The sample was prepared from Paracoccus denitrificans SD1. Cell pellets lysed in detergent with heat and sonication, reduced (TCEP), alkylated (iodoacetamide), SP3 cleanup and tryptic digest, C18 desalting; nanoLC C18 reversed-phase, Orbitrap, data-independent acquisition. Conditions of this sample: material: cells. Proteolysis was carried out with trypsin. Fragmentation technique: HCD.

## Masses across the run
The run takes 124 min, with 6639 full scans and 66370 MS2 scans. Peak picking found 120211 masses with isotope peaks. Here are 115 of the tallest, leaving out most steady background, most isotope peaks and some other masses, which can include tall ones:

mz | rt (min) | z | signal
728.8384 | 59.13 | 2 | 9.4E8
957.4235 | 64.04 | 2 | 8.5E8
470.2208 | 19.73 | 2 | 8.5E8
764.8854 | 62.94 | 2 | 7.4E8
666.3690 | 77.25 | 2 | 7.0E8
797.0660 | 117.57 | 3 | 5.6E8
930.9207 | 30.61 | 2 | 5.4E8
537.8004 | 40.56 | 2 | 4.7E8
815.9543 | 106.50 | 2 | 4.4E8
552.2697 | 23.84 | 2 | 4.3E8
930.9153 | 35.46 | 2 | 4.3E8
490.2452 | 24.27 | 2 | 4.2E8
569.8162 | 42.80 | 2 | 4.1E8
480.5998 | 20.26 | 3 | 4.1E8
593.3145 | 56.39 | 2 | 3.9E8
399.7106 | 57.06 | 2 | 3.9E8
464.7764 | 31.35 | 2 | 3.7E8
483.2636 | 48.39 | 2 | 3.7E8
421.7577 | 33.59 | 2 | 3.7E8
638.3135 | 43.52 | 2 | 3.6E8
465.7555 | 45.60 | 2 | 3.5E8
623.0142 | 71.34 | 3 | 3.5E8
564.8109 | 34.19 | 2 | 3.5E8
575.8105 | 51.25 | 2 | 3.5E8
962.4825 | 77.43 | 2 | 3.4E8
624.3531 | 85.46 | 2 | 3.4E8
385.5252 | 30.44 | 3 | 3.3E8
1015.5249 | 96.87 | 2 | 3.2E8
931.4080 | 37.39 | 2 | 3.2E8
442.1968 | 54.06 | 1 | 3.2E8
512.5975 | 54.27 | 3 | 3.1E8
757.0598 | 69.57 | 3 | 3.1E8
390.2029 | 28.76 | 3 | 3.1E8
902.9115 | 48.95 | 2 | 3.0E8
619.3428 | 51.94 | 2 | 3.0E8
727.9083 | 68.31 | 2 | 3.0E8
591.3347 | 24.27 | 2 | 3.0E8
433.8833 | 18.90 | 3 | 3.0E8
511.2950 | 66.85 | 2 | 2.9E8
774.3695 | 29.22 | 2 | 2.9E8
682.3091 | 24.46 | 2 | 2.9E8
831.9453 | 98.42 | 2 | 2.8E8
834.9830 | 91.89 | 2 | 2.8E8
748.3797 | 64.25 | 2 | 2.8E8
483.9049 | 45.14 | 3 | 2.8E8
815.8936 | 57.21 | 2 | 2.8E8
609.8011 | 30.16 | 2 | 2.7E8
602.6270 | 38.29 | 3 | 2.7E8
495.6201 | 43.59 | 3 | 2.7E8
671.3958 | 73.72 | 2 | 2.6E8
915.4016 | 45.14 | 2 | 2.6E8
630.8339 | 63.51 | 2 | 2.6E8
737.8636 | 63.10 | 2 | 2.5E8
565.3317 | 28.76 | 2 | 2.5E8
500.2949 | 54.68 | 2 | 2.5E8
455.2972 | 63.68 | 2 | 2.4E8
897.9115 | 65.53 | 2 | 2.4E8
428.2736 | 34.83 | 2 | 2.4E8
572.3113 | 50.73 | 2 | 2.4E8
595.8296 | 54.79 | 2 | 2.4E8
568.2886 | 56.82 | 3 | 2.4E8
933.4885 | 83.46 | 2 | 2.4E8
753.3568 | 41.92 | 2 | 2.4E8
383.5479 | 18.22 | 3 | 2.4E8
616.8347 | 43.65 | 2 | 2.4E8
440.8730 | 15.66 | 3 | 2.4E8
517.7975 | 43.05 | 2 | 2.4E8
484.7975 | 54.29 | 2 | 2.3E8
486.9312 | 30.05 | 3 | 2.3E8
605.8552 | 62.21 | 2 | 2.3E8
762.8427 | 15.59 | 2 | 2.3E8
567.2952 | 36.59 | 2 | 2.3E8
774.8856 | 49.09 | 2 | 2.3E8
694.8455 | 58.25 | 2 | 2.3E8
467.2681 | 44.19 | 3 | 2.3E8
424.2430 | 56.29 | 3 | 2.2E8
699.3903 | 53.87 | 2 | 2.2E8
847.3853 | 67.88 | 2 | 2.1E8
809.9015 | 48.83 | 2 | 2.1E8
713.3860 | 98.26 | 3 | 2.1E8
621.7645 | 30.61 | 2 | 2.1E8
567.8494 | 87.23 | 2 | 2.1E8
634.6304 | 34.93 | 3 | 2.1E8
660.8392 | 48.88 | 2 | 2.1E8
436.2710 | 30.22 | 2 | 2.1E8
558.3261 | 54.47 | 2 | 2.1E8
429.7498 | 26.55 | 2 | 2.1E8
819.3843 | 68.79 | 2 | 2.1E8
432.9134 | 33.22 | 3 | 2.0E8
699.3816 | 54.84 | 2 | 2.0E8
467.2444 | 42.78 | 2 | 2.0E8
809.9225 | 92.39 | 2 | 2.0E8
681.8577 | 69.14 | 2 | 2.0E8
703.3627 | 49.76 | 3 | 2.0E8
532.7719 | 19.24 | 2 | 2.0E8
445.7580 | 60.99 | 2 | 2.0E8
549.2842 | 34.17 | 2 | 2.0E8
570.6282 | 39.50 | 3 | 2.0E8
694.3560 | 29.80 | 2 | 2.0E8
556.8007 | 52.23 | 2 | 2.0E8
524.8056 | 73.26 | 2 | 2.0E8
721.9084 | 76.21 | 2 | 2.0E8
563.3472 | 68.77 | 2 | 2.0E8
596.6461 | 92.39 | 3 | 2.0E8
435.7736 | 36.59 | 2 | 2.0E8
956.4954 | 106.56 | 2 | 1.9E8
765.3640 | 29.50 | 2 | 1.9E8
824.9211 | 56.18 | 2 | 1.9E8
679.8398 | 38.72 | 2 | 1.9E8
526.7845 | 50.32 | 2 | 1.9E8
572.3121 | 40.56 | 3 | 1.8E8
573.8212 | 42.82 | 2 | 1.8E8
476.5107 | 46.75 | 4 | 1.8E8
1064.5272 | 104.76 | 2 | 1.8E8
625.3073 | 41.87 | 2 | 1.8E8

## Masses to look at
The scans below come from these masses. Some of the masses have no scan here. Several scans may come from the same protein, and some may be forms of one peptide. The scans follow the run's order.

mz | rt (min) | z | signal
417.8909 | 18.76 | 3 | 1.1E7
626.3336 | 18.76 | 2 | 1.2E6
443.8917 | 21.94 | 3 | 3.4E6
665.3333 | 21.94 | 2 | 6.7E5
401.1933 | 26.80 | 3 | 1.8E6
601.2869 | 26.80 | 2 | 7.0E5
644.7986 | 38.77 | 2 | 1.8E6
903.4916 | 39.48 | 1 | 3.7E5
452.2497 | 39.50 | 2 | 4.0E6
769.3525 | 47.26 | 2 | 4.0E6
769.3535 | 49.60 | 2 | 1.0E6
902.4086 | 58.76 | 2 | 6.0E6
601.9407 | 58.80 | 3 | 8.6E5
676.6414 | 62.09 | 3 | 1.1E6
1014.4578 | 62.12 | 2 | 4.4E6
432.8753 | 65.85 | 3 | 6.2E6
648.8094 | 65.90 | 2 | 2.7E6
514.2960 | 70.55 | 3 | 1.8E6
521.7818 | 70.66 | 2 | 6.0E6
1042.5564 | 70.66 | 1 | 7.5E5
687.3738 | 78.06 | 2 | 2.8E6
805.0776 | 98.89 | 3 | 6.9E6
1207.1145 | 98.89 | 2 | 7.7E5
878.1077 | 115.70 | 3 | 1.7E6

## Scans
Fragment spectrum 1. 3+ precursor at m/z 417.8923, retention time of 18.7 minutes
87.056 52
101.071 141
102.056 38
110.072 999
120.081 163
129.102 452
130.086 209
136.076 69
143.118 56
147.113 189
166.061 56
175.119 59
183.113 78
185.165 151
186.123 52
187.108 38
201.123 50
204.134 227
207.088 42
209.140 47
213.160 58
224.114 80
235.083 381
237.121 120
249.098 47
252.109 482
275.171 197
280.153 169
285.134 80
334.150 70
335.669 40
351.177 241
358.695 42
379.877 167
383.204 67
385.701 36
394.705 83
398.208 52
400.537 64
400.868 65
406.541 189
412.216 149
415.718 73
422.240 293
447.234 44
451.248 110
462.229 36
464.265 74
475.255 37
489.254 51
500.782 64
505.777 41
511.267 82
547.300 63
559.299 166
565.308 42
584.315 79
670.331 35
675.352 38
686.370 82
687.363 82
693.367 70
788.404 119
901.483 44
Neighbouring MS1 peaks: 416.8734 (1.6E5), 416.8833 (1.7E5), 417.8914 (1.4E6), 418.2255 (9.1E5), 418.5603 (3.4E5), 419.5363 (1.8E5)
Hits:
1. NHVLTQHFAGK (confidence 0.99)
Fragment ions:
* 147.113 = y1
* 204.134 = y2
* 275.171 = y3
* 422.240 = y4
* 559.299 = y5
* 280.153 = y5²⁺
* 687.363 = y6
* 788.404 = y7
* 394.705 = y7²⁺
* 901.483 = y8
* 451.248 = y8²⁺
* 500.782 = y9²⁺
* 379.877 = y10³⁺
* 252.109 = b2
* 351.177 = b3
* 464.265 = b4
* 565.308 = b5
* 693.367 = b6
* 415.718 = b7²⁺
* 489.254 = b8²⁺
* 129.102 = y1-H2O
* 130.086 = y1-NH3
* 186.123 = y2-H2O
* 187.108 = y2-NH3
* 670.331 = y6-NH3
* 335.669 = y6-NH3²⁺
* 385.701 = y7-H2O²⁺
* 235.083 = b2-NH3
* 334.150 = b3-NH3
* 447.234 = b4-NH3
* 547.300 = b5-H2O
* 675.352 = b6-H2O
* 87.056 = a1
* 224.114 = a2
* 412.216 = prec-NH3³⁺
* 185.165 = internal VL-CO
* 213.160 = internal VL
* 285.134 = internal HF
* 101.071 = imm. Q
* 110.072 = imm. H
* 120.081 = imm. F

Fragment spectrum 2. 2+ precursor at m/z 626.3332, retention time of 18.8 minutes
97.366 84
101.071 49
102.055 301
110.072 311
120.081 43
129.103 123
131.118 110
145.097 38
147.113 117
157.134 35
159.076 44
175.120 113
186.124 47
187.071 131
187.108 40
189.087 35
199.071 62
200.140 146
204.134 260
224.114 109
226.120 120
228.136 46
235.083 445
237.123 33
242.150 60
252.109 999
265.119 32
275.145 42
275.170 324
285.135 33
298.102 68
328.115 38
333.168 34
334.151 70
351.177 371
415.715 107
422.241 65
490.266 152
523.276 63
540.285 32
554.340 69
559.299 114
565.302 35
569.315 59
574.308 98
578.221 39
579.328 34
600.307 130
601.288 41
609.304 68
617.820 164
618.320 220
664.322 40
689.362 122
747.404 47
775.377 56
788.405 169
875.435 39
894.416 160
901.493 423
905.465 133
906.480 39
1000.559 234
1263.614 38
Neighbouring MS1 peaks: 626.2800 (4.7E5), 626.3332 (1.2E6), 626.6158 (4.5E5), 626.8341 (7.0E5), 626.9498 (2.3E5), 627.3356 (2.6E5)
The same neutral mass as scan 1, in a different charge state and at about the same time. The peaks in common include scan 1's b7²⁺, y1, y2, y3, y4, y5, y7 and y8.
Hits:
1. NHVLTQHFAGK (confidence 0.99)
Fragment ions:
* 147.113 = y1
* 204.134 = y2
* 275.170 = y3
* 422.241 = y4
* 559.299 = y5
* 788.405 = y7
* 901.493 = y8
* 1000.559 = y9
* 569.315 = y10²⁺
* 252.109 = b2
* 351.177 = b3
* 565.302 = b5
* 415.715 = b7²⁺
* 129.103 = y1-H2O
* 186.124 = y2-H2O
* 187.108 = y2-NH3
* 235.083 = b2-NH3
* 333.168 = b3-H2O
* 334.151 = b3-NH3
* 224.114 = a2
* 617.820 = prec-NH3²⁺
* 285.135 = internal HF
* 101.071 = imm. Q
* 110.072 = imm. H
* 120.081 = imm. F
* 618.320 = prec-NH3²⁺ 13C

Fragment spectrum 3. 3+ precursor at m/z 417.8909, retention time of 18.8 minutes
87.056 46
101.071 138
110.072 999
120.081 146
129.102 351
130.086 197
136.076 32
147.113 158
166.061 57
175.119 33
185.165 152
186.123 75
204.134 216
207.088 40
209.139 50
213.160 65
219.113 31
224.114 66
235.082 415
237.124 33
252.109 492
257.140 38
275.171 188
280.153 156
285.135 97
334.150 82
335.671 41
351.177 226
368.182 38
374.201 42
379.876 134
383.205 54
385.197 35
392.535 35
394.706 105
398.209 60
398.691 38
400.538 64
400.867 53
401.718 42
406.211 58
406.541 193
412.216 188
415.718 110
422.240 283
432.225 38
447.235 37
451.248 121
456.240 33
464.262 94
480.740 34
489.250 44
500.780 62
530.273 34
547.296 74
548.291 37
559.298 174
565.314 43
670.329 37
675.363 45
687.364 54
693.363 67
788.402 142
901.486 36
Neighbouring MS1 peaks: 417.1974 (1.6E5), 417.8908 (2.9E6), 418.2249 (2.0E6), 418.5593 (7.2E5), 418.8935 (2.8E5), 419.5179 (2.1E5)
Same neutral mass as scan 2, at another charge and at about the same time. Shared peaks include scan 2's b7²⁺, y1, y2, y3, y4, y5, y7 and y8.
Hits:
1. NHVLTQHFAGK (confidence 0.99)
Fragment ions:
* 147.113 = y1
* 204.134 = y2
* 275.171 = y3
* 422.240 = y4
* 559.298 = y5
* 280.153 = y5²⁺
* 687.364 = y6
* 788.402 = y7
* 394.706 = y7²⁺
* 901.486 = y8
* 451.248 = y8²⁺
* 500.780 = y9²⁺
* 379.876 = y10³⁺
* 252.109 = b2
* 351.177 = b3
* 464.262 = b4
* 565.314 = b5
* 693.363 = b6
* 415.718 = b7²⁺
* 489.250 = b8²⁺
* 129.102 = y1-H2O
* 130.086 = y1-NH3
* 186.123 = y2-H2O
* 670.329 = y6-NH3
* 335.671 = y6-NH3²⁺
* 235.082 = b2-NH3
* 334.150 = b3-NH3
* 447.235 = b4-NH3
* 547.296 = b5-H2O
* 675.363 = b6-H2O
* 480.740 = b8-NH3²⁺
* 87.056 = a1
* 224.114 = a2
* 412.216 = prec-NH3³⁺
* 185.165 = internal VL-CO
* 213.160 = internal VL
* 219.113 = internal FA
* 257.140 = internal HF-CO
* 285.135 = internal HF
* 101.071 = imm. Q
* 110.072 = imm. H
* 120.081 = imm. F

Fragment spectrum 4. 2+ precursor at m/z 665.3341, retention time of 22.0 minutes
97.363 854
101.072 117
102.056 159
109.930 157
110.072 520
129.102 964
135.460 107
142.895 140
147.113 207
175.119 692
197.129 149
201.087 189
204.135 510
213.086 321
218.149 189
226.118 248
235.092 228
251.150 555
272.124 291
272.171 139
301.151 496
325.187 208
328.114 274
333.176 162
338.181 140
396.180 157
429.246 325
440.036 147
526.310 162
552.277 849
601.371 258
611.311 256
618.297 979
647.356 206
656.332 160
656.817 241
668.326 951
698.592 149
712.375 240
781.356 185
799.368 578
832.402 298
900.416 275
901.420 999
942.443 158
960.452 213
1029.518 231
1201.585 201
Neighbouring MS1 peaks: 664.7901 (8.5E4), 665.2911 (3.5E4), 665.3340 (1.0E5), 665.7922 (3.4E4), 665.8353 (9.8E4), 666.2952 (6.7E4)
Hits:
1. KGDKPWPGMEGK (confidence 0.99)
Fragment ions:
* 147.113 = y1
* 204.135 = y2
* 333.176 = y3
* 618.297 = y6
* 901.420 = y8
* 1029.518 = y9
* 1201.585 = y11
* 301.151 = b3
* 429.246 = b4
* 712.375 = b6
* 129.102 = y1-H2O
* 656.332 = prec-H2O²⁺
* 656.817 = prec-NH3²⁺
* 102.056 = imm. E

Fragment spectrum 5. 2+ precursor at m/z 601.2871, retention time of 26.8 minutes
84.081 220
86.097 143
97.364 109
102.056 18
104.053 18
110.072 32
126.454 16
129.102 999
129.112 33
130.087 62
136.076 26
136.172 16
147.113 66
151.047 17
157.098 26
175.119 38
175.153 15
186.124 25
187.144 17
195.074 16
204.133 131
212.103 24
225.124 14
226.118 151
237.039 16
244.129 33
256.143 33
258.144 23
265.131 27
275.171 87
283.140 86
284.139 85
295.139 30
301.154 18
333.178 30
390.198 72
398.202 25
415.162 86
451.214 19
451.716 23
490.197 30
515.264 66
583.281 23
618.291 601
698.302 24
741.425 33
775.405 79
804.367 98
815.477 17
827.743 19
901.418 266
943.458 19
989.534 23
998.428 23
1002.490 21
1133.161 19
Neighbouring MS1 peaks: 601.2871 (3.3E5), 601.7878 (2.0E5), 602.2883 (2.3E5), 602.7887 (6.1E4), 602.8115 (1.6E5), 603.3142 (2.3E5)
Compared with scan 4, the neutral mass is about 128.09 Da lighter. Shared peaks include that scan's y1, y2, y3, y6 and y8. Moved by the same mass: scan 4's b4 to 301.154 (b3 here).
Hits:
1. GDKPWPGMEGK (confidence 0.98)
Fragment ions:
* 147.113 = y1
* 204.133 = y2
* 333.178 = y3
* 618.291 = y6
* 804.367 = y7
* 901.418 = y8
* 451.214 = y8²⁺
* 515.264 = y9²⁺
* 301.154 = b3
* 398.202 = b4
* 998.428 = b9
* 129.102 = y1-H2O
* 130.087 = y1-NH3
* 186.124 = y2-H2O
* 283.140 = b3-H2O
* 415.162 = internal PGME
* 84.081 = imm. K-NH3
* 102.056 = imm. E
* 104.053 = imm. M

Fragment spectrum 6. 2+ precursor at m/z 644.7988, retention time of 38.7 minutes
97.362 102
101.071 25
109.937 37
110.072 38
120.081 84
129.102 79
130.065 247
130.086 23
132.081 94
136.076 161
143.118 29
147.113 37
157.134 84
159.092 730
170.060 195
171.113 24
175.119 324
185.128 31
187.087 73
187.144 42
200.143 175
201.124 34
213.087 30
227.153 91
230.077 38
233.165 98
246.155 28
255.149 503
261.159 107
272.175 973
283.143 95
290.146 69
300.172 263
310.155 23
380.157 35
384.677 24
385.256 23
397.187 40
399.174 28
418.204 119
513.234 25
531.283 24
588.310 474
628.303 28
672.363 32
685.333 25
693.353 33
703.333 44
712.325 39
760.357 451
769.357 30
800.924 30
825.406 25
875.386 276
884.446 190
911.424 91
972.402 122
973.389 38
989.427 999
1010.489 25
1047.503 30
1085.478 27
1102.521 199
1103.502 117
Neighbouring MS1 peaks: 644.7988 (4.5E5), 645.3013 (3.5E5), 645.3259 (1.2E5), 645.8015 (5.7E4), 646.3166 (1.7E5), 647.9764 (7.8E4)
Hits:
1. WLNDGDGLQDR (confidence 0.99)
Fragment ions:
* 175.119 = y1
* 290.146 = y2
* 418.204 = y3
* 531.283 = y4
* 588.310 = y5
* 703.333 = y6
* 760.357 = y7
* 875.386 = y8
* 989.427 = y9
* 1102.521 = y10
* 300.172 = b2
* 685.333 = y6-H2O
* 972.402 = y9-NH3
* 1085.478 = y10-NH3
* 397.187 = b3-NH3
* 272.175 = a2
* 143.118 = internal GL-CO
* 171.113 = internal GL
* 230.077 = internal ND
* 101.071 = imm. Q
* 159.092 = imm. W

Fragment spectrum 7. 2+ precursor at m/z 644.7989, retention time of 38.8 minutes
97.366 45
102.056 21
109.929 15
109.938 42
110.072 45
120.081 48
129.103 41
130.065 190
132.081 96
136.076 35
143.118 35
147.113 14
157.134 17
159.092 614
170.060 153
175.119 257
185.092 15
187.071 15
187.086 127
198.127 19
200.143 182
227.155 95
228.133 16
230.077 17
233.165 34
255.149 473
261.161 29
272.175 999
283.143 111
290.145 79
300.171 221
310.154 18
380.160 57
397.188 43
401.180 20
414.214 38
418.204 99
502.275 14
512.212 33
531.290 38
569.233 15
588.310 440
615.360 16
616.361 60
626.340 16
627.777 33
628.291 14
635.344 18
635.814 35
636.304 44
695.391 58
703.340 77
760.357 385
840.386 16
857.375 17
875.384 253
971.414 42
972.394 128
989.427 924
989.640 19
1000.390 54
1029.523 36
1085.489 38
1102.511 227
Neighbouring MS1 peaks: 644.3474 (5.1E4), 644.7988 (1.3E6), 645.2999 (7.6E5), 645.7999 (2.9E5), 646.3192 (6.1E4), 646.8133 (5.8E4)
The same precursor as scan 6 and at about the same time. Recurring here: that scan's y3, y4, y5, y6, y7, y8, y9 and y10.
Hits:
1. WLNDGDGLQDR (confidence 0.99)
Fragment ions:
* 175.119 = y1
* 290.145 = y2
* 418.204 = y3
* 531.290 = y4
* 588.310 = y5
* 703.340 = y6
* 760.357 = y7
* 875.384 = y8
* 989.427 = y9
* 1102.511 = y10
* 300.171 = b2
* 414.214 = b3
* 401.180 = y3-NH3
* 857.375 = y8-H2O
* 971.414 = y9-H2O
* 972.394 = y9-NH3
* 1085.489 = y10-NH3
* 397.188 = b3-NH3
* 512.212 = b4-NH3
* 569.233 = b5-NH3
* 272.175 = a2
* 228.133 = internal LN
* 230.077 = internal ND
* 159.092 = imm. W

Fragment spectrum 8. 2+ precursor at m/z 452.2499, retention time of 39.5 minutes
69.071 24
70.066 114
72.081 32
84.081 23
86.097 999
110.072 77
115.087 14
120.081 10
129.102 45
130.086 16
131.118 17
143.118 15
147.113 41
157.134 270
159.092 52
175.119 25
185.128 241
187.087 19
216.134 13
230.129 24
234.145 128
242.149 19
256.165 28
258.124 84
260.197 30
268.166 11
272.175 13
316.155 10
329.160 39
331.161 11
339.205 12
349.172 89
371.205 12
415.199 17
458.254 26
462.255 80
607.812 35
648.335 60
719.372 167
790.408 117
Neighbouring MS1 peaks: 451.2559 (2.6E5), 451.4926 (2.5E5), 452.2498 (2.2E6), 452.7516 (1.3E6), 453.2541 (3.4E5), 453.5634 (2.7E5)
Hits:
1. IAAWIDSK (confidence 0.99)
Fragment ions:
* 147.113 = y1
* 234.145 = y2
* 349.172 = y3
* 462.255 = y4
* 648.335 = y5
* 719.372 = y6
* 790.408 = y7
* 185.128 = b2
* 256.165 = b3
* 129.102 = y1-H2O
* 130.086 = y1-NH3
* 216.134 = y2-H2O
* 331.161 = y3-H2O
* 316.155 = y5-NH3²⁺
* 157.134 = a2
* 230.129 = internal AW-CO
* 258.124 = internal AW
* 329.160 = internal AAW
* 371.205 = internal AWI
* 415.199 = internal WID
* 84.081 = imm. K-NH3
* 86.097 = imm. L/I
* 159.092 = imm. W

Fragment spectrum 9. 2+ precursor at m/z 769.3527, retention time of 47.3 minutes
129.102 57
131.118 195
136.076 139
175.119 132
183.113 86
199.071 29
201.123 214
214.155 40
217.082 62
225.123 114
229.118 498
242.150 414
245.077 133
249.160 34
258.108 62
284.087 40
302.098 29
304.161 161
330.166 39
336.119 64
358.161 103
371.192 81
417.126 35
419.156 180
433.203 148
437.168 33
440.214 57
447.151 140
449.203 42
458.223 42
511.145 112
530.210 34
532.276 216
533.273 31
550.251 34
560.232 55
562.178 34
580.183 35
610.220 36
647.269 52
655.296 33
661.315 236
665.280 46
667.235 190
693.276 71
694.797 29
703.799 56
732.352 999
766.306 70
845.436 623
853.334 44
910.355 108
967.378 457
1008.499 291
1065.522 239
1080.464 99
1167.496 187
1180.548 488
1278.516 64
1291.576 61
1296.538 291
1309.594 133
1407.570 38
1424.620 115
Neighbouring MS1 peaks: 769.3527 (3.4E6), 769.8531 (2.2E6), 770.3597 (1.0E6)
Hits:
1. LDEN[Deamidated]GYIAEVEER (confidence 0.99)
Fragment ions:
* 175.119 = y1
* 304.161 = y2
* 433.203 = y3
* 532.276 = y4
* 661.315 = y5
* 732.352 = y6
* 845.436 = y7
* 1008.499 = y8
* 1065.522 = y9
* 1180.548 = y10
* 1309.594 = y11
* 655.296 = y11²⁺
* 1424.620 = y12
* 229.118 = b2
* 358.161 = b3
* 530.210 = b5
* 693.276 = b6
* 1291.576 = y11-H2O
* 201.123 = a2
* 330.166 = a3
* 665.280 = a6
* 217.082 = internal DE-CO
* 245.077 = internal DE
* 284.087 = internal EN[Deamidated]G-H2O
* 302.098 = internal EN[Deamidated]G
* 336.119 = internal N[Deamidated]GY
* 417.126 = internal DEN[Deamidated]G
* 449.203 = internal N[Deamidated]GYI
* 136.076 = imm. Y

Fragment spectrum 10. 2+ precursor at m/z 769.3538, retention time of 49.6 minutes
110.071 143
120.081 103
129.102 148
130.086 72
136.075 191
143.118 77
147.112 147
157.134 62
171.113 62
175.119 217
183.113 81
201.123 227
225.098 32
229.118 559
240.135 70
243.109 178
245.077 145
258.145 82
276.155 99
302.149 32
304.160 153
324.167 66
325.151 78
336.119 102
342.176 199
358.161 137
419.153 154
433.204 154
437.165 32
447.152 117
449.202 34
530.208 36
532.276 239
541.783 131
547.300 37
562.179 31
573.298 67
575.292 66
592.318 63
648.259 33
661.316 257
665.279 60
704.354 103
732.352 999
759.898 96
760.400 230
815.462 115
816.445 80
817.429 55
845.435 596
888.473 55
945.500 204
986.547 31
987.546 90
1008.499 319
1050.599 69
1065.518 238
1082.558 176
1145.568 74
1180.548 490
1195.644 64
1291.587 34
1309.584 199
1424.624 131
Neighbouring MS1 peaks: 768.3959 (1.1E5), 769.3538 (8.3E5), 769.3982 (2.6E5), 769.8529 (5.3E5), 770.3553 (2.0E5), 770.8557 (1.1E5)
The same precursor as scan 9, but 2 min later. The peaks in common include scan 9's y5, y6, y7, y8, y9, y10, y11 and y12.
Hits:
1. LDEN[Deamidated]GYIAEVEER (confidence 0.99)
Fragment ions:
* 175.119 = y1
* 304.160 = y2
* 433.204 = y3
* 532.276 = y4
* 661.316 = y5
* 732.352 = y6
* 845.435 = y7
* 1008.499 = y8
* 1065.518 = y9
* 1180.548 = y10
* 1309.584 = y11
* 1424.624 = y12
* 229.118 = b2
* 358.161 = b3
* 530.208 = b5
* 1291.587 = y11-H2O
* 201.123 = a2
* 245.077 = internal DE
* 336.119 = internal N[Deamidated]GY
* 449.202 = internal N[Deamidated]GYI
* 136.075 = imm. Y

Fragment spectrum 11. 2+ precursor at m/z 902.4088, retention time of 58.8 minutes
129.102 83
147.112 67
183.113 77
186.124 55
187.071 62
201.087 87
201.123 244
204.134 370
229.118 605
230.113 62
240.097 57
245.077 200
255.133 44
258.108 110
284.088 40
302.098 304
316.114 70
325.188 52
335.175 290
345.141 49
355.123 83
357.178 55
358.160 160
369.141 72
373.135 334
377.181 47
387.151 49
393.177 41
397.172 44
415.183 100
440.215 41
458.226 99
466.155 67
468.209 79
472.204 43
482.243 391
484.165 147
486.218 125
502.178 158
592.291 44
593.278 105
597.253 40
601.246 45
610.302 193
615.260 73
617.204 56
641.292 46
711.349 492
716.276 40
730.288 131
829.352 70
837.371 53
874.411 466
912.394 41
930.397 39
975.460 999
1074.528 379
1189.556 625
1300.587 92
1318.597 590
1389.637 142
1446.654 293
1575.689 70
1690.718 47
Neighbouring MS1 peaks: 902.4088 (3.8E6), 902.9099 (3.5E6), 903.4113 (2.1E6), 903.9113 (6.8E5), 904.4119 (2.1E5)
Hits:
1. LDEGAEDVTYTQFMGK (confidence 0.99)
Fragment ions:
* 147.112 = y1
* 204.134 = y2
* 335.175 = y3
* 482.243 = y4
* 610.302 = y5
* 711.349 = y6
* 874.411 = y7
* 975.460 = y8
* 1074.528 = y9
* 1189.556 = y10
* 1318.597 = y11
* 1389.637 = y12
* 1446.654 = y13
* 1575.689 = y14
* 1690.718 = y15
* 229.118 = b2
* 358.160 = b3
* 415.183 = b4
* 486.218 = b5
* 615.260 = b6
* 730.288 = b7
* 829.352 = b8
* 930.397 = b9
* 129.102 = y1-H2O
* 186.124 = y2-H2O
* 593.278 = y5-NH3
* 1300.587 = y11-H2O
* 397.172 = b4-H2O
* 468.209 = b5-H2O
* 597.253 = b6-H2O
* 912.394 = b9-H2O
* 201.123 = a2
* 458.226 = a5
* 187.071 = internal EG
* 201.087 = internal AE
* 230.113 = internal TQ
* 240.097 = internal EGA-H2O
* 245.077 = internal DE
* 258.108 = internal EGA
* 284.088 = internal DEG-H2O
* 302.098 = internal DEG
* 316.114 = internal AED
* 373.135 = internal DEGA
* 377.181 = internal TQF
* 387.151 = internal EGAE
* 393.177 = internal YTQ

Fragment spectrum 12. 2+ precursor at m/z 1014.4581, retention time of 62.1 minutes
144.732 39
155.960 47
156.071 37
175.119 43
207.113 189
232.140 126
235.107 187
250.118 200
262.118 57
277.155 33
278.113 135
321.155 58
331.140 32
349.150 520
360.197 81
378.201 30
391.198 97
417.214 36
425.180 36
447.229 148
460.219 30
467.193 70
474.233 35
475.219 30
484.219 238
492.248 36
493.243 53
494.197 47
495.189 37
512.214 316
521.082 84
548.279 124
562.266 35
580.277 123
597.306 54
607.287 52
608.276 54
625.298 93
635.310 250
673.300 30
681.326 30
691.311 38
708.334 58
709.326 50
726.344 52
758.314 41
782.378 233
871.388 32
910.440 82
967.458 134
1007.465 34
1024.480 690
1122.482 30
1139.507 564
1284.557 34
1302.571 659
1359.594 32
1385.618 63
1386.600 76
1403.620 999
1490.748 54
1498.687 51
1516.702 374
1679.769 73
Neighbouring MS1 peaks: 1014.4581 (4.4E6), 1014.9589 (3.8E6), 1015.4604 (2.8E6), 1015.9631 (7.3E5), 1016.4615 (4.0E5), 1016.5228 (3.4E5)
Hits:
1. SFNYLTYDGGQFSTSQGR (confidence 0.99)
Fragment ions:
* 175.119 = y1
* 232.140 = y2
* 360.197 = y3
* 447.229 = y4
* 548.279 = y5
* 635.310 = y6
* 782.378 = y7
* 910.440 = y8
* 967.458 = y9
* 1024.480 = y10
* 1139.507 = y11
* 1302.571 = y12
* 1403.620 = y13
* 1516.702 = y14
* 1679.769 = y15
* 235.107 = b2
* 349.150 = b3
* 512.214 = b4
* 625.298 = b5
* 726.344 = b6
* 1122.482 = y11-NH3
* 1284.557 = y12-H2O
* 1385.618 = y13-H2O
* 1386.600 = y13-NH3
* 1498.687 = y14-H2O
* 331.140 = b3-H2O
* 495.189 = b4-NH3
* 607.287 = b5-H2O
* 608.276 = b5-NH3
* 708.334 = b6-H2O
* 207.113 = a2
* 321.155 = a3
* 484.219 = a4
* 597.306 = a5
* 250.118 = internal NY-CO
* 262.118 = internal FN
* 277.155 = internal YL
* 278.113 = internal NY
* 378.201 = internal YLT
* 391.198 = internal NYL
* 425.180 = internal FNY
* 492.248 = internal NYLT

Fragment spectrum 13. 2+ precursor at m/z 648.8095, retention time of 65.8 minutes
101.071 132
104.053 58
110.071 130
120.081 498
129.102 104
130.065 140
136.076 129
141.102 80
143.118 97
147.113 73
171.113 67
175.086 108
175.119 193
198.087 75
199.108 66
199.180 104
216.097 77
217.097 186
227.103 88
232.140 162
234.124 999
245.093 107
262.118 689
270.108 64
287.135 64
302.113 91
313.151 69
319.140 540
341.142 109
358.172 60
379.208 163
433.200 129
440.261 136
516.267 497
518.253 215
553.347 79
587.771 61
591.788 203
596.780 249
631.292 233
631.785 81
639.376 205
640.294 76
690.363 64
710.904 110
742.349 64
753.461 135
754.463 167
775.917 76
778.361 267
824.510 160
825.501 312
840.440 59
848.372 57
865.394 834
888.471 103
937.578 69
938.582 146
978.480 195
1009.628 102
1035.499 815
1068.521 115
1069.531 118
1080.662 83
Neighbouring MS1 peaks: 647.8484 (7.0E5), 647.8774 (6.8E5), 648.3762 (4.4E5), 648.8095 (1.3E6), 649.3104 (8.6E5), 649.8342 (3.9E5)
Hits:
1. NFGLSFDHFGR (confidence 0.99)
Fragment ions:
* 175.119 = y1
* 232.140 = y2
* 379.208 = y3
* 516.267 = y4
* 631.292 = y5
* 778.361 = y6
* 865.394 = y7
* 433.200 = y7²⁺
* 978.480 = y8
* 1035.499 = y9
* 518.253 = y9²⁺
* 591.788 = y10²⁺
* 262.118 = b2
* 319.140 = b3
* 848.372 = y7-NH3
* 245.093 = b2-NH3
* 302.113 = b3-NH3
* 234.124 = a2
* 640.294 = prec-NH3²⁺
* 143.118 = internal GL-CO
* 171.113 = internal GL
* 110.071 = imm. H
* 120.081 = imm. F

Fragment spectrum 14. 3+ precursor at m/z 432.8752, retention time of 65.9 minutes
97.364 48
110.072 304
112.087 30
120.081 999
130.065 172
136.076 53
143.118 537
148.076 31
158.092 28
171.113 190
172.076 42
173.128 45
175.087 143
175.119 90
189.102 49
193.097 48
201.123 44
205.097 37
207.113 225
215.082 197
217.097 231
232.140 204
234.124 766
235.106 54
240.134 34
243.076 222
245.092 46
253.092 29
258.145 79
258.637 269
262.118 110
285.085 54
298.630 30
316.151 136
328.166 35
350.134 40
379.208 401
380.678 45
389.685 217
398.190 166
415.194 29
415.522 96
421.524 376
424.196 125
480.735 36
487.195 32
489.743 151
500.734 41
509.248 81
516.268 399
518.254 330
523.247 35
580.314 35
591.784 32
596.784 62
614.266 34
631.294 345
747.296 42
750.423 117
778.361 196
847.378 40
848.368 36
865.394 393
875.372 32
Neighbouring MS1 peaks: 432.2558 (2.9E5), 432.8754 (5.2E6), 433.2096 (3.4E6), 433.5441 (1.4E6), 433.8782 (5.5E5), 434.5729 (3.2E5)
Same neutral mass as scan 13, in a different charge state and at about the same time. Shared peaks include that scan's y2, y3, y4, y5, y6, y7, y9²⁺ and y10²⁺.
Hits:
1. NFGLSFDHFGR (confidence 0.99)
Fragment ions:
* 175.119 = y1
* 232.140 = y2
* 379.208 = y3
* 516.268 = y4
* 258.637 = y4²⁺
* 631.294 = y5
* 316.151 = y5²⁺
* 778.361 = y6
* 389.685 = y6²⁺
* 865.394 = y7
* 489.743 = y8²⁺
* 518.254 = y9²⁺
* 591.784 = y10²⁺
* 262.118 = b2
* 158.092 = y1-NH3
* 614.266 = y5-NH3
* 380.678 = y6-H2O²⁺
* 847.378 = y7-H2O
* 848.368 = y7-NH3
* 424.196 = y7-H2O²⁺
* 480.735 = y8-H2O²⁺
* 509.248 = y9-H2O²⁺
* 245.092 = b2-NH3
* 415.194 = b4-NH3
* 234.124 = a2
* 143.118 = internal GL-CO
* 171.113 = internal GL
* 173.128 = internal LS-CO
* 201.123 = internal LS
* 205.097 = internal FG
* 207.113 = internal SF-CO
* 217.097 = internal SF-H2O
* 235.106 = internal SF
* 240.134 = internal GLS-H2O
* 253.092 = internal DH
* 258.145 = internal GLS
* 350.134 = internal SFD
* 487.195 = internal SFDH
* 110.072 = imm. H
* 112.087 = imm. R-NH3
* 120.081 = imm. F

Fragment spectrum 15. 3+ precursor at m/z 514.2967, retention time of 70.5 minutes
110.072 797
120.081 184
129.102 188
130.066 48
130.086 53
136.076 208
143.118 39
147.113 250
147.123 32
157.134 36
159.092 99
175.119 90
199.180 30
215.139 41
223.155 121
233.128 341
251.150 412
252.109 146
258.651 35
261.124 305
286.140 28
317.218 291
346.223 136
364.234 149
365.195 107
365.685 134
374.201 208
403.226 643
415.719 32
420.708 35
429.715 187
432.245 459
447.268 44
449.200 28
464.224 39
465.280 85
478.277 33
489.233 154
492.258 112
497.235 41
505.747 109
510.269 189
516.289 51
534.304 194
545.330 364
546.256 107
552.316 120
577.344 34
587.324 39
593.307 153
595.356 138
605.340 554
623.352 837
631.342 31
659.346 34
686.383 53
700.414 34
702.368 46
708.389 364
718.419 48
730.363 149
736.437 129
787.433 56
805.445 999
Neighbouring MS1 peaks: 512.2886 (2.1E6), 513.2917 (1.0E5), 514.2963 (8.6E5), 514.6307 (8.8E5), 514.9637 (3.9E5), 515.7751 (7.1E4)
Hits:
1. HLITSAIPYIN[Deamidated]GIK (confidence 0.90)
2. HLITSALPYIN[Deamidated]GIK (confidence 0.10)
The sequence fits with Ile and with Leu.
Fragment ions, taking the likeliest candidate:
* 147.113 = y1
* 317.218 = y3
* 432.245 = y4
* 545.330 = y5
* 708.389 = y6
* 805.445 = y7
* 403.226 = y7²⁺
* 251.150 = b2
* 364.234 = b3
* 465.280 = b4
* 552.316 = b5
* 623.352 = b6
* 736.437 = b7
* 129.102 = y1-H2O
* 130.086 = y1-NH3
* 346.223 = b3-H2O
* 447.268 = b4-H2O
* 534.304 = b5-H2O
* 605.340 = b6-H2O
* 718.419 = b7-H2O
* 223.155 = a2
* 595.356 = a6
* 215.139 = internal IT
* 233.128 = internal PY-CO
* 261.124 = internal PY
* 286.140 = internal IN[Deamidated]G
* 449.200 = internal YIN[Deamidated]G
* 489.233 = internal PYIN[Deamidated]
* 546.256 = internal PYIN[Deamidated]G
* 110.072 = imm. H
* 136.076 = imm. Y

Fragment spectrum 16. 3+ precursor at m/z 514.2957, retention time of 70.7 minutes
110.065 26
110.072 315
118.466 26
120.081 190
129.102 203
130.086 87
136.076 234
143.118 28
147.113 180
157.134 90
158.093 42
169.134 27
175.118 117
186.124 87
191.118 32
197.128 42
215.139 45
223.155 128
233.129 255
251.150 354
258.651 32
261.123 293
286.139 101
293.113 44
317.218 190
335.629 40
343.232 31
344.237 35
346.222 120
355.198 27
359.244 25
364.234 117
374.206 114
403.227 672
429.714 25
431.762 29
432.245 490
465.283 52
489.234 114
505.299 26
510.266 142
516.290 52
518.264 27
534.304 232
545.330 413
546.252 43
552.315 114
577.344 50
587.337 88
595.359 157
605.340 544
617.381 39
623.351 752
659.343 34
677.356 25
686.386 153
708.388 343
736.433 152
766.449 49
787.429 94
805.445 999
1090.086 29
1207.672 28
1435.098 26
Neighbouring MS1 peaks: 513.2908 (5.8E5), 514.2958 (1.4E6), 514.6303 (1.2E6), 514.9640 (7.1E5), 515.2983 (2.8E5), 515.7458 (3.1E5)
Same precursor as scan 15 and at about the same time. Recurring here: scan 15's b7, y1, y3, y4, y5, y6, y7 and y7²⁺.
Hits:
1. HLITSAIPYIN[Deamidated]GIK (confidence 0.90)
2. HLITSALPYIN[Deamidated]GIK (confidence 0.10)
The sequence fits with Ile and with Leu.
Fragment ions, taking the likeliest candidate:
* 147.113 = y1
* 317.218 = y3
* 432.245 = y4
* 545.330 = y5
* 708.388 = y6
* 805.445 = y7
* 403.227 = y7²⁺
* 251.150 = b2
* 364.234 = b3
* 465.283 = b4
* 552.315 = b5
* 623.351 = b6
* 736.433 = b7
* 129.102 = y1-H2O
* 130.086 = y1-NH3
* 346.222 = b3-H2O
* 534.304 = b5-H2O
* 605.340 = b6-H2O
* 223.155 = a2
* 595.359 = a6
* 197.128 = internal IT-H2O
* 215.139 = internal IT
* 233.129 = internal PY-CO
* 261.123 = internal PY
* 286.139 = internal IN[Deamidated]G
* 374.206 = internal IPY
* 489.234 = internal PYIN[Deamidated]
* 546.252 = internal PYIN[Deamidated]G
* 659.343 = internal PYIN[Deamidated]GI
* 110.072 = imm. H
* 136.076 = imm. Y

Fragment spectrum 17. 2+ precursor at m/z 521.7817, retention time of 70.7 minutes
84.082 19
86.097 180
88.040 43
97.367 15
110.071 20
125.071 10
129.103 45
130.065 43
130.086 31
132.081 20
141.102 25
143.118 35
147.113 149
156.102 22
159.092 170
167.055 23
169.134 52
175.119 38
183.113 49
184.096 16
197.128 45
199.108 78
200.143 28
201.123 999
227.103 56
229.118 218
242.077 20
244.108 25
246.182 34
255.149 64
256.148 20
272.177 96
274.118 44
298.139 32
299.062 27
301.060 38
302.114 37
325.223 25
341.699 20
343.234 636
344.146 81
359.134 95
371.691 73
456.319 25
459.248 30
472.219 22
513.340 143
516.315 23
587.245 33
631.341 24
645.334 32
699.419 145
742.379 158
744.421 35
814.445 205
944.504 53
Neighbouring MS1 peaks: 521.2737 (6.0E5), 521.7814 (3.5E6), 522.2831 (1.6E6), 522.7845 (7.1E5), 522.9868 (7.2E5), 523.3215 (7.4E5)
Hits:
1. DLDWGIPVK (confidence 0.99)
Fragment ions:
* 147.113 = y1
* 246.182 = y2
* 343.234 = y3
* 456.319 = y4
* 513.340 = y5
* 699.419 = y6
* 814.445 = y7
* 229.118 = b2
* 344.146 = b3
* 587.245 = b5
* 129.103 = y1-H2O
* 130.086 = y1-NH3
* 325.223 = y3-H2O
* 341.699 = y6-NH3²⁺
* 88.040 = a1
* 201.123 = a2
* 169.134 = internal PV-CO
* 197.128 = internal PV
* 244.108 = internal WG
* 274.118 = internal DW-CO
* 302.114 = internal DW
* 359.134 = internal DWG
* 472.219 = internal LDWG
* 84.082 = imm. K-NH3
* 86.097 = imm. L/I
* 159.092 = imm. W

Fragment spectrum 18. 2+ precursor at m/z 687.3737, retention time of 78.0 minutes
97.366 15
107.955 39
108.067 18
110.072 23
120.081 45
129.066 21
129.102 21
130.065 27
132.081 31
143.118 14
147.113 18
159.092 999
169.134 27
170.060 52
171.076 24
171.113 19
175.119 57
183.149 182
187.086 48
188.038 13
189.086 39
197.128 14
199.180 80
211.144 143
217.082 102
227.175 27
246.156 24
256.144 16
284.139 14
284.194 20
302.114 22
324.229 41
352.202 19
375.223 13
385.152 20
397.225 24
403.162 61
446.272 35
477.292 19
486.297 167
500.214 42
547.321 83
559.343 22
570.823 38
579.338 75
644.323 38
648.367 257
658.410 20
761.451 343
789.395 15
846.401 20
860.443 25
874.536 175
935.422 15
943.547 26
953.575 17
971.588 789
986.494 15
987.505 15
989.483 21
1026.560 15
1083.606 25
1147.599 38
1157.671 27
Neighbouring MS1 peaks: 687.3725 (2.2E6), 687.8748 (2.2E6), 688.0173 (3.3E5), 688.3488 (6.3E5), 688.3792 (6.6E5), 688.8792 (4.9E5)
Hits:
1. TDWPILTTSIAR (confidence 0.99)
Fragment ions:
* 175.119 = y1
* 246.156 = y2
* 446.272 = y4
* 547.321 = y5
* 648.367 = y6
* 761.451 = y7
* 874.536 = y8
* 971.588 = y9
* 486.297 = y9²⁺
* 1157.671 = y10
* 579.338 = y10²⁺
* 217.082 = b2
* 403.162 = b3
* 500.214 = b4
* 953.575 = y9-H2O
* 477.292 = y9-H2O²⁺
* 570.823 = y10-NH3²⁺
* 385.152 = b3-H2O
* 189.086 = a2
* 183.149 = internal PI-CO
* 199.180 = internal IL-CO
* 211.144 = internal PI
* 227.175 = internal IL
* 256.144 = internal WP-CO
* 284.139 = internal WP
* 302.114 = internal DW
* 324.229 = internal PIL
* 397.225 = internal WPI
* 159.092 = imm. W

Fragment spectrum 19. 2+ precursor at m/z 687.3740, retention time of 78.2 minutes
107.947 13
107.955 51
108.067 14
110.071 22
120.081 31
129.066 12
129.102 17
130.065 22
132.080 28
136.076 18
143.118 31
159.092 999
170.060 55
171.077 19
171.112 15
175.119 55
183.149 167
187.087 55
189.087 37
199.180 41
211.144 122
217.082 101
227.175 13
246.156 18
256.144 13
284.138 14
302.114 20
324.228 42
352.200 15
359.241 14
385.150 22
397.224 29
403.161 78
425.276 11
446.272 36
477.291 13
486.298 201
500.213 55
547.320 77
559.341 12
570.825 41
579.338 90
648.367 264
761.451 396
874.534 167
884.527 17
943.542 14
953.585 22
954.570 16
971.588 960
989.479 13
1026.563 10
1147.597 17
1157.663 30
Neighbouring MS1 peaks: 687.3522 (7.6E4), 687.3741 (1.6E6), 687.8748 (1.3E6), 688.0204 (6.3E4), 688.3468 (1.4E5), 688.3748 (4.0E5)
The same precursor as scan 18 and at about the same time. Recurring here: scan 18's y5, y6, y7, y8, y9, y9²⁺, y10 and y10²⁺.
Hits:
1. TDWPILTTSIAR (confidence 0.99)
Fragment ions:
* 175.119 = y1
* 246.156 = y2
* 359.241 = y3
* 446.272 = y4
* 547.320 = y5
* 648.367 = y6
* 761.451 = y7
* 874.534 = y8
* 971.588 = y9
* 486.298 = y9²⁺
* 1157.663 = y10
* 579.338 = y10²⁺
* 217.082 = b2
* 403.161 = b3
* 500.213 = b4
* 953.585 = y9-H2O
* 477.291 = y9-H2O²⁺
* 570.825 = y10-NH3²⁺
* 385.150 = b3-H2O
* 189.087 = a2
* 183.149 = internal PI-CO
* 199.180 = internal IL-CO
* 211.144 = internal PI
* 227.175 = internal IL
* 256.144 = internal WP-CO
* 284.138 = internal WP
* 302.114 = internal DW
* 324.228 = internal PIL
* 397.224 = internal WPI
* 425.276 = internal PILT
* 159.092 = imm. W

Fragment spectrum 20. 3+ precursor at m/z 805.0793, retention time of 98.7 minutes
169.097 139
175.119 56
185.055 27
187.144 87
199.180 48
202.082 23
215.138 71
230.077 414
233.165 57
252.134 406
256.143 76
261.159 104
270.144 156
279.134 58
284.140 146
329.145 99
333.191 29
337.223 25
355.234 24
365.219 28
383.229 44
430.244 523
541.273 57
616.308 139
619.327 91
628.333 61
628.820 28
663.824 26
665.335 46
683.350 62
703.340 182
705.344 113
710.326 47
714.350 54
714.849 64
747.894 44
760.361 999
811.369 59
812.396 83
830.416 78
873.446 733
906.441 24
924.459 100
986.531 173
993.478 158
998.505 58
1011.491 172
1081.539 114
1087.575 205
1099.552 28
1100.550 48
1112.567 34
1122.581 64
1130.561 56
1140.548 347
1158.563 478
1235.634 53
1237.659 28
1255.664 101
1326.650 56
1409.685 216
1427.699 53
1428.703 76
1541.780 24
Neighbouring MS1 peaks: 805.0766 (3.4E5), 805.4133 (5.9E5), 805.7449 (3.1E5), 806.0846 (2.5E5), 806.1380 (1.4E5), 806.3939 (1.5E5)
Hits:
1. DNVPFHTLSFPATIIGSGEPWK (confidence 0.99)
Fragment ions:
* 333.191 = y2
* 430.244 = y3
* 616.308 = y5
* 703.340 = y6
* 760.361 = y7
* 873.446 = y8
* 986.531 = y9
* 1087.575 = y10
* 1255.664 = y12
* 628.333 = y12²⁺
* 230.077 = b2
* 329.145 = b3
* 710.326 = b6
* 811.369 = b7
* 924.459 = b8
* 1011.491 = b9
* 1158.563 = b10
* 1326.650 = b12
* 663.824 = b12²⁺
* 1427.699 = b13
* 714.350 = b13²⁺
* 541.273 = y4-H2O
* 1237.659 = y12-H2O
* 619.327 = y12-H2O²⁺
* 906.441 = b8-H2O
* 993.478 = b9-H2O
* 1140.548 = b10-H2O
* 1409.685 = b13-H2O
* 705.344 = b13-H2O²⁺
* 202.082 = a2
* 1130.561 = a10
* 169.097 = internal PA
* 187.144 = internal TL-CO
* 215.138 = internal TL
* 252.134 = internal PAT-H2O
* 256.143 = internal PW-CO
* 270.144 = internal PAT
* 284.140 = internal PW
* 383.229 = internal PATI
* 683.350 = internal PFHTLS
* 714.849 = b13²⁺ 13C
* 1428.703 = b13 13C

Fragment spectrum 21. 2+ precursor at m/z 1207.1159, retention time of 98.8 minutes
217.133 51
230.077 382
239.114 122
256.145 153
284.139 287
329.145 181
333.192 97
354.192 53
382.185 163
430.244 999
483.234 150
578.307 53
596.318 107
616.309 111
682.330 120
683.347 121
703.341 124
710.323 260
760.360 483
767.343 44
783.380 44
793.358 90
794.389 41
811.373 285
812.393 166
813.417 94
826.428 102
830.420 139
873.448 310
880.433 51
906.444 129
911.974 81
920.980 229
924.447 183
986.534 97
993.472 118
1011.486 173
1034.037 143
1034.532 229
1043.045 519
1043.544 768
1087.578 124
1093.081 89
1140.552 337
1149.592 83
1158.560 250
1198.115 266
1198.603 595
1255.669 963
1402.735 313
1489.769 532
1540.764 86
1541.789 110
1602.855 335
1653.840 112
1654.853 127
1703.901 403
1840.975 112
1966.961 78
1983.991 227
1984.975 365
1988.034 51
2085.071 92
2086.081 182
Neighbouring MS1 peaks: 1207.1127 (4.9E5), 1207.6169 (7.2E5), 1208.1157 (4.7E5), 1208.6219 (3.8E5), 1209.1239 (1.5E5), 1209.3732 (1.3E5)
Same neutral mass as scan 20, at another charge and at about the same time. The peaks in common include that scan's y3, y5, y6, y7, y8, y9, y10 and y12.
Hits:
1. DNVPFHTLSFPATIIGSGEPWK (confidence 0.99)
Fragment ions:
* 333.192 = y2
* 430.244 = y3
* 616.309 = y5
* 703.341 = y6
* 760.360 = y7
* 873.448 = y8
* 986.534 = y9
* 1087.578 = y10
* 1255.669 = y12
* 1402.735 = y13
* 1489.769 = y14
* 1602.855 = y15
* 1703.901 = y16
* 1840.975 = y17
* 920.980 = y17²⁺
* 1988.034 = y18
* 2085.071 = y19
* 1043.045 = y19²⁺
* 1149.592 = y21²⁺
* 230.077 = b2
* 329.145 = b3
* 710.323 = b6
* 811.373 = b7
* 924.447 = b8
* 1011.486 = b9
* 1158.560 = b10
* 1540.764 = b14
* 1653.840 = b15
* 1983.991 = b19
* 911.974 = y17-H2O²⁺
* 1034.037 = y19-H2O²⁺
* 1034.532 = y19-NH3²⁺
* 793.358 = b7-H2O
* 906.444 = b8-H2O
* 993.472 = b9-H2O
* 1140.552 = b10-H2O
* 1966.961 = b19-NH3
* 682.330 = a6
* 783.380 = a7
* 1198.115 = prec-H2O²⁺
* 1198.603 = prec-NH3²⁺
* 239.114 = internal HT
* 256.145 = internal PW-CO
* 284.139 = internal PW
* 382.185 = internal PFH
* 483.234 = internal PFHT
* 596.318 = internal PFHTL
* 683.347 = internal PFHTLS
* 1043.544 = y19²⁺ 13C
* 1654.853 = b15 13C
* 2086.081 = y19 13C

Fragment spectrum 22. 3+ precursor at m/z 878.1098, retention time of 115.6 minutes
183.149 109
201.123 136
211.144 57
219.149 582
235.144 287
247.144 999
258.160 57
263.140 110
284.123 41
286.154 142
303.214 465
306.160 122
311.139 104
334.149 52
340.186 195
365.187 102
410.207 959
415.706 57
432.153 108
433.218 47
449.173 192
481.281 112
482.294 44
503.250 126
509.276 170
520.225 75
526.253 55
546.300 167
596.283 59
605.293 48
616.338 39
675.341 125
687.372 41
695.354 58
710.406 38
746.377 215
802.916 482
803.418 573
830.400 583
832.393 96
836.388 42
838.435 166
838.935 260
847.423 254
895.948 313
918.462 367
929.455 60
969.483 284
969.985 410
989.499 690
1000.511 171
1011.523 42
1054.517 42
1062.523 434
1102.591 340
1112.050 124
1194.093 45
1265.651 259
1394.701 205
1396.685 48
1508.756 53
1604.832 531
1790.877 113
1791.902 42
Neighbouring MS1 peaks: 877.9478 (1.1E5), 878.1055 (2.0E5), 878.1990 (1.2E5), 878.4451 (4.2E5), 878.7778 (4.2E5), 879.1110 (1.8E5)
Hits:
1. VFYVWFDAPIEYIAATAEGADKR (confidence 0.99)
Fragment ions:
* 303.214 = y2
* 546.300 = y5
* 675.341 = y6
* 746.377 = y7
* 847.423 = y8
* 918.462 = y9
* 989.499 = y10
* 1102.591 = y11
* 1265.651 = y12
* 1394.701 = y13
* 1604.832 = y15
* 802.916 = y15²⁺
* 838.435 = y16²⁺
* 1790.877 = y17
* 895.948 = y17²⁺
* 969.483 = y18²⁺
* 1062.523 = y19²⁺
* 1112.050 = y20²⁺
* 247.144 = b2
* 410.207 = b3
* 509.276 = b4
* 695.354 = b5
* 830.400 = y8-NH3
* 415.706 = y8-NH3²⁺
* 219.149 = a2
* 481.281 = a4
* 183.149 = internal PI-CO
* 211.144 = internal PI
* 235.144 = internal YV-CO
* 258.160 = internal VW-CO
* 263.140 = internal YV
* 284.123 = internal DAP
* 286.154 = internal VW
* 311.139 = internal FY
* 340.186 = internal PIE
* 503.250 = internal PIEY
* 596.283 = internal FYVW
* 687.372 = internal PIEYIA
* 803.418 = y15²⁺ 13C
* 838.935 = y16²⁺ 13C
* 969.985 = y18²⁺ 13C

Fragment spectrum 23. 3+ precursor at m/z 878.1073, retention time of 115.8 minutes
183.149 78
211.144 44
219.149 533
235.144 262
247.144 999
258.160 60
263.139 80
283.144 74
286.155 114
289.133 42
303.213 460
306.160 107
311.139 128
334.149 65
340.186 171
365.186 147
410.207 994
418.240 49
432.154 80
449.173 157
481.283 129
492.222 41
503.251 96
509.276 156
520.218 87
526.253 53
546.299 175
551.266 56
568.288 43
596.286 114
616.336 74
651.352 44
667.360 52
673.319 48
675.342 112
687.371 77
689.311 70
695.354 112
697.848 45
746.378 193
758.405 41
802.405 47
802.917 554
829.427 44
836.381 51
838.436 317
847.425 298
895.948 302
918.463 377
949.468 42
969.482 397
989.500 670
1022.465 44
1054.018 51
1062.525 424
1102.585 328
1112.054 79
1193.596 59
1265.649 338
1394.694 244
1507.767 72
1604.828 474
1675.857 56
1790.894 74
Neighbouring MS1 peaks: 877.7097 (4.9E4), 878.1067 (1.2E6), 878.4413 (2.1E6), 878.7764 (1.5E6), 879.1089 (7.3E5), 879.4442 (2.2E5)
The same precursor as scan 22 and at about the same time. Shared peaks include scan 22's y15, y15²⁺, y16²⁺, y17, y17²⁺, y18²⁺, y19²⁺ and y20²⁺.
Hits:
1. VFYVWFDAPIEYIAATAEGADKR (confidence 0.99)
Fragment ions:
* 303.213 = y2
* 418.240 = y3
* 546.299 = y5
* 675.342 = y6
* 746.378 = y7
* 847.425 = y8
* 918.463 = y9
* 989.500 = y10
* 1102.585 = y11
* 1265.649 = y12
* 1394.694 = y13
* 697.848 = y13²⁺
* 1507.767 = y14
* 1604.828 = y15
* 802.917 = y15²⁺
* 1675.857 = y16
* 838.436 = y16²⁺
* 1790.894 = y17
* 895.948 = y17²⁺
* 969.482 = y18²⁺
* 1062.525 = y19²⁺
* 1112.054 = y20²⁺
* 1193.596 = y21²⁺
* 247.144 = b2
* 410.207 = b3
* 509.276 = b4
* 695.354 = b5
* 1054.018 = y19-NH3²⁺
* 219.149 = a2
* 481.283 = a4
* 667.360 = a5
* 183.149 = internal PI-CO
* 211.144 = internal PI
* 235.144 = internal YV-CO
* 258.160 = internal VW-CO
* 263.139 = internal YV
* 283.144 = internal FY-CO
* 286.155 = internal VW
* 311.139 = internal FY
* 340.186 = internal PIE
* 503.251 = internal PIEY
* 520.218 = internal WFDA
* 596.286 = internal FYVW
* 616.336 = internal PIEYI
* 687.371 = internal PIEYIA

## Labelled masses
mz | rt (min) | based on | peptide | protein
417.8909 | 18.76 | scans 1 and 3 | NHVLTQHFAGK | metG
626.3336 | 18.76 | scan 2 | NHVLTQHFAGK | metG
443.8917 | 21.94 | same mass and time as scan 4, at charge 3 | KGDKPWPGMEGK | metG
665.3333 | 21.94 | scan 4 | KGDKPWPGMEGK | metG
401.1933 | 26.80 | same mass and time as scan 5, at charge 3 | GDKPWPGMEGK | metG
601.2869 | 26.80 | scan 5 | GDKPWPGMEGK | metG
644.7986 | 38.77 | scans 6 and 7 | WLNDGDGLQDR | metG
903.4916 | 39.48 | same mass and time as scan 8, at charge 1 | IAAWIDSK | metG
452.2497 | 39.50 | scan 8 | IAAWIDSK | metG
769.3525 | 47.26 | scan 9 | LDEN[Deamidated]GYIAEVEER | metG
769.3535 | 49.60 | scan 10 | LDEN[Deamidated]GYIAEVEER | metG
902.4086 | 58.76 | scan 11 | LDEGAEDVTYTQFMGK | metG
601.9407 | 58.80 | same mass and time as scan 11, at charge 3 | LDEGAEDVTYTQFMGK | metG
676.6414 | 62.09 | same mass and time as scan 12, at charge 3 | SFNYLTYDGGQFSTSQGR | metG
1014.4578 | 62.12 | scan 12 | SFNYLTYDGGQFSTSQGR | metG
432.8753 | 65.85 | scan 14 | NFGLSFDHFGR | metG
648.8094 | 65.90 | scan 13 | NFGLSFDHFGR | metG
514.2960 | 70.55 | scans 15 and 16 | HLITSAIPYIN[Deamidated]GIK | metG
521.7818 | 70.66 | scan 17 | DLDWGIPVK | metG
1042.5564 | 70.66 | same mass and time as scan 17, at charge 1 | DLDWGIPVK | metG
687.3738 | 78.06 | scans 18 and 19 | TDWPILTTSIAR | metG
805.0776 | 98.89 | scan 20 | DNVPFHTLSFPATIIGSGEPWK | metG
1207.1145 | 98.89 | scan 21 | DNVPFHTLSFPATIIGSGEPWK | metG
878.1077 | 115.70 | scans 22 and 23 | VFYVWFDAPIEYIAATAEGADKR | metG

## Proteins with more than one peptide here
- Scans 1, 2, 3, 4, 5, 6, 7, 8, 9, 10, 11, 12, 13, 14, 15, 16, 17, 18, 19, 20, 21, 22 and 23: 14 peptides of Methionine--tRNA ligase (metG, A1B3P3). These scans cover residues 4-17, 84-94, 100-123, 200-219, 221-231, 236-279, 292-329 and 336-353 of its 572 residues.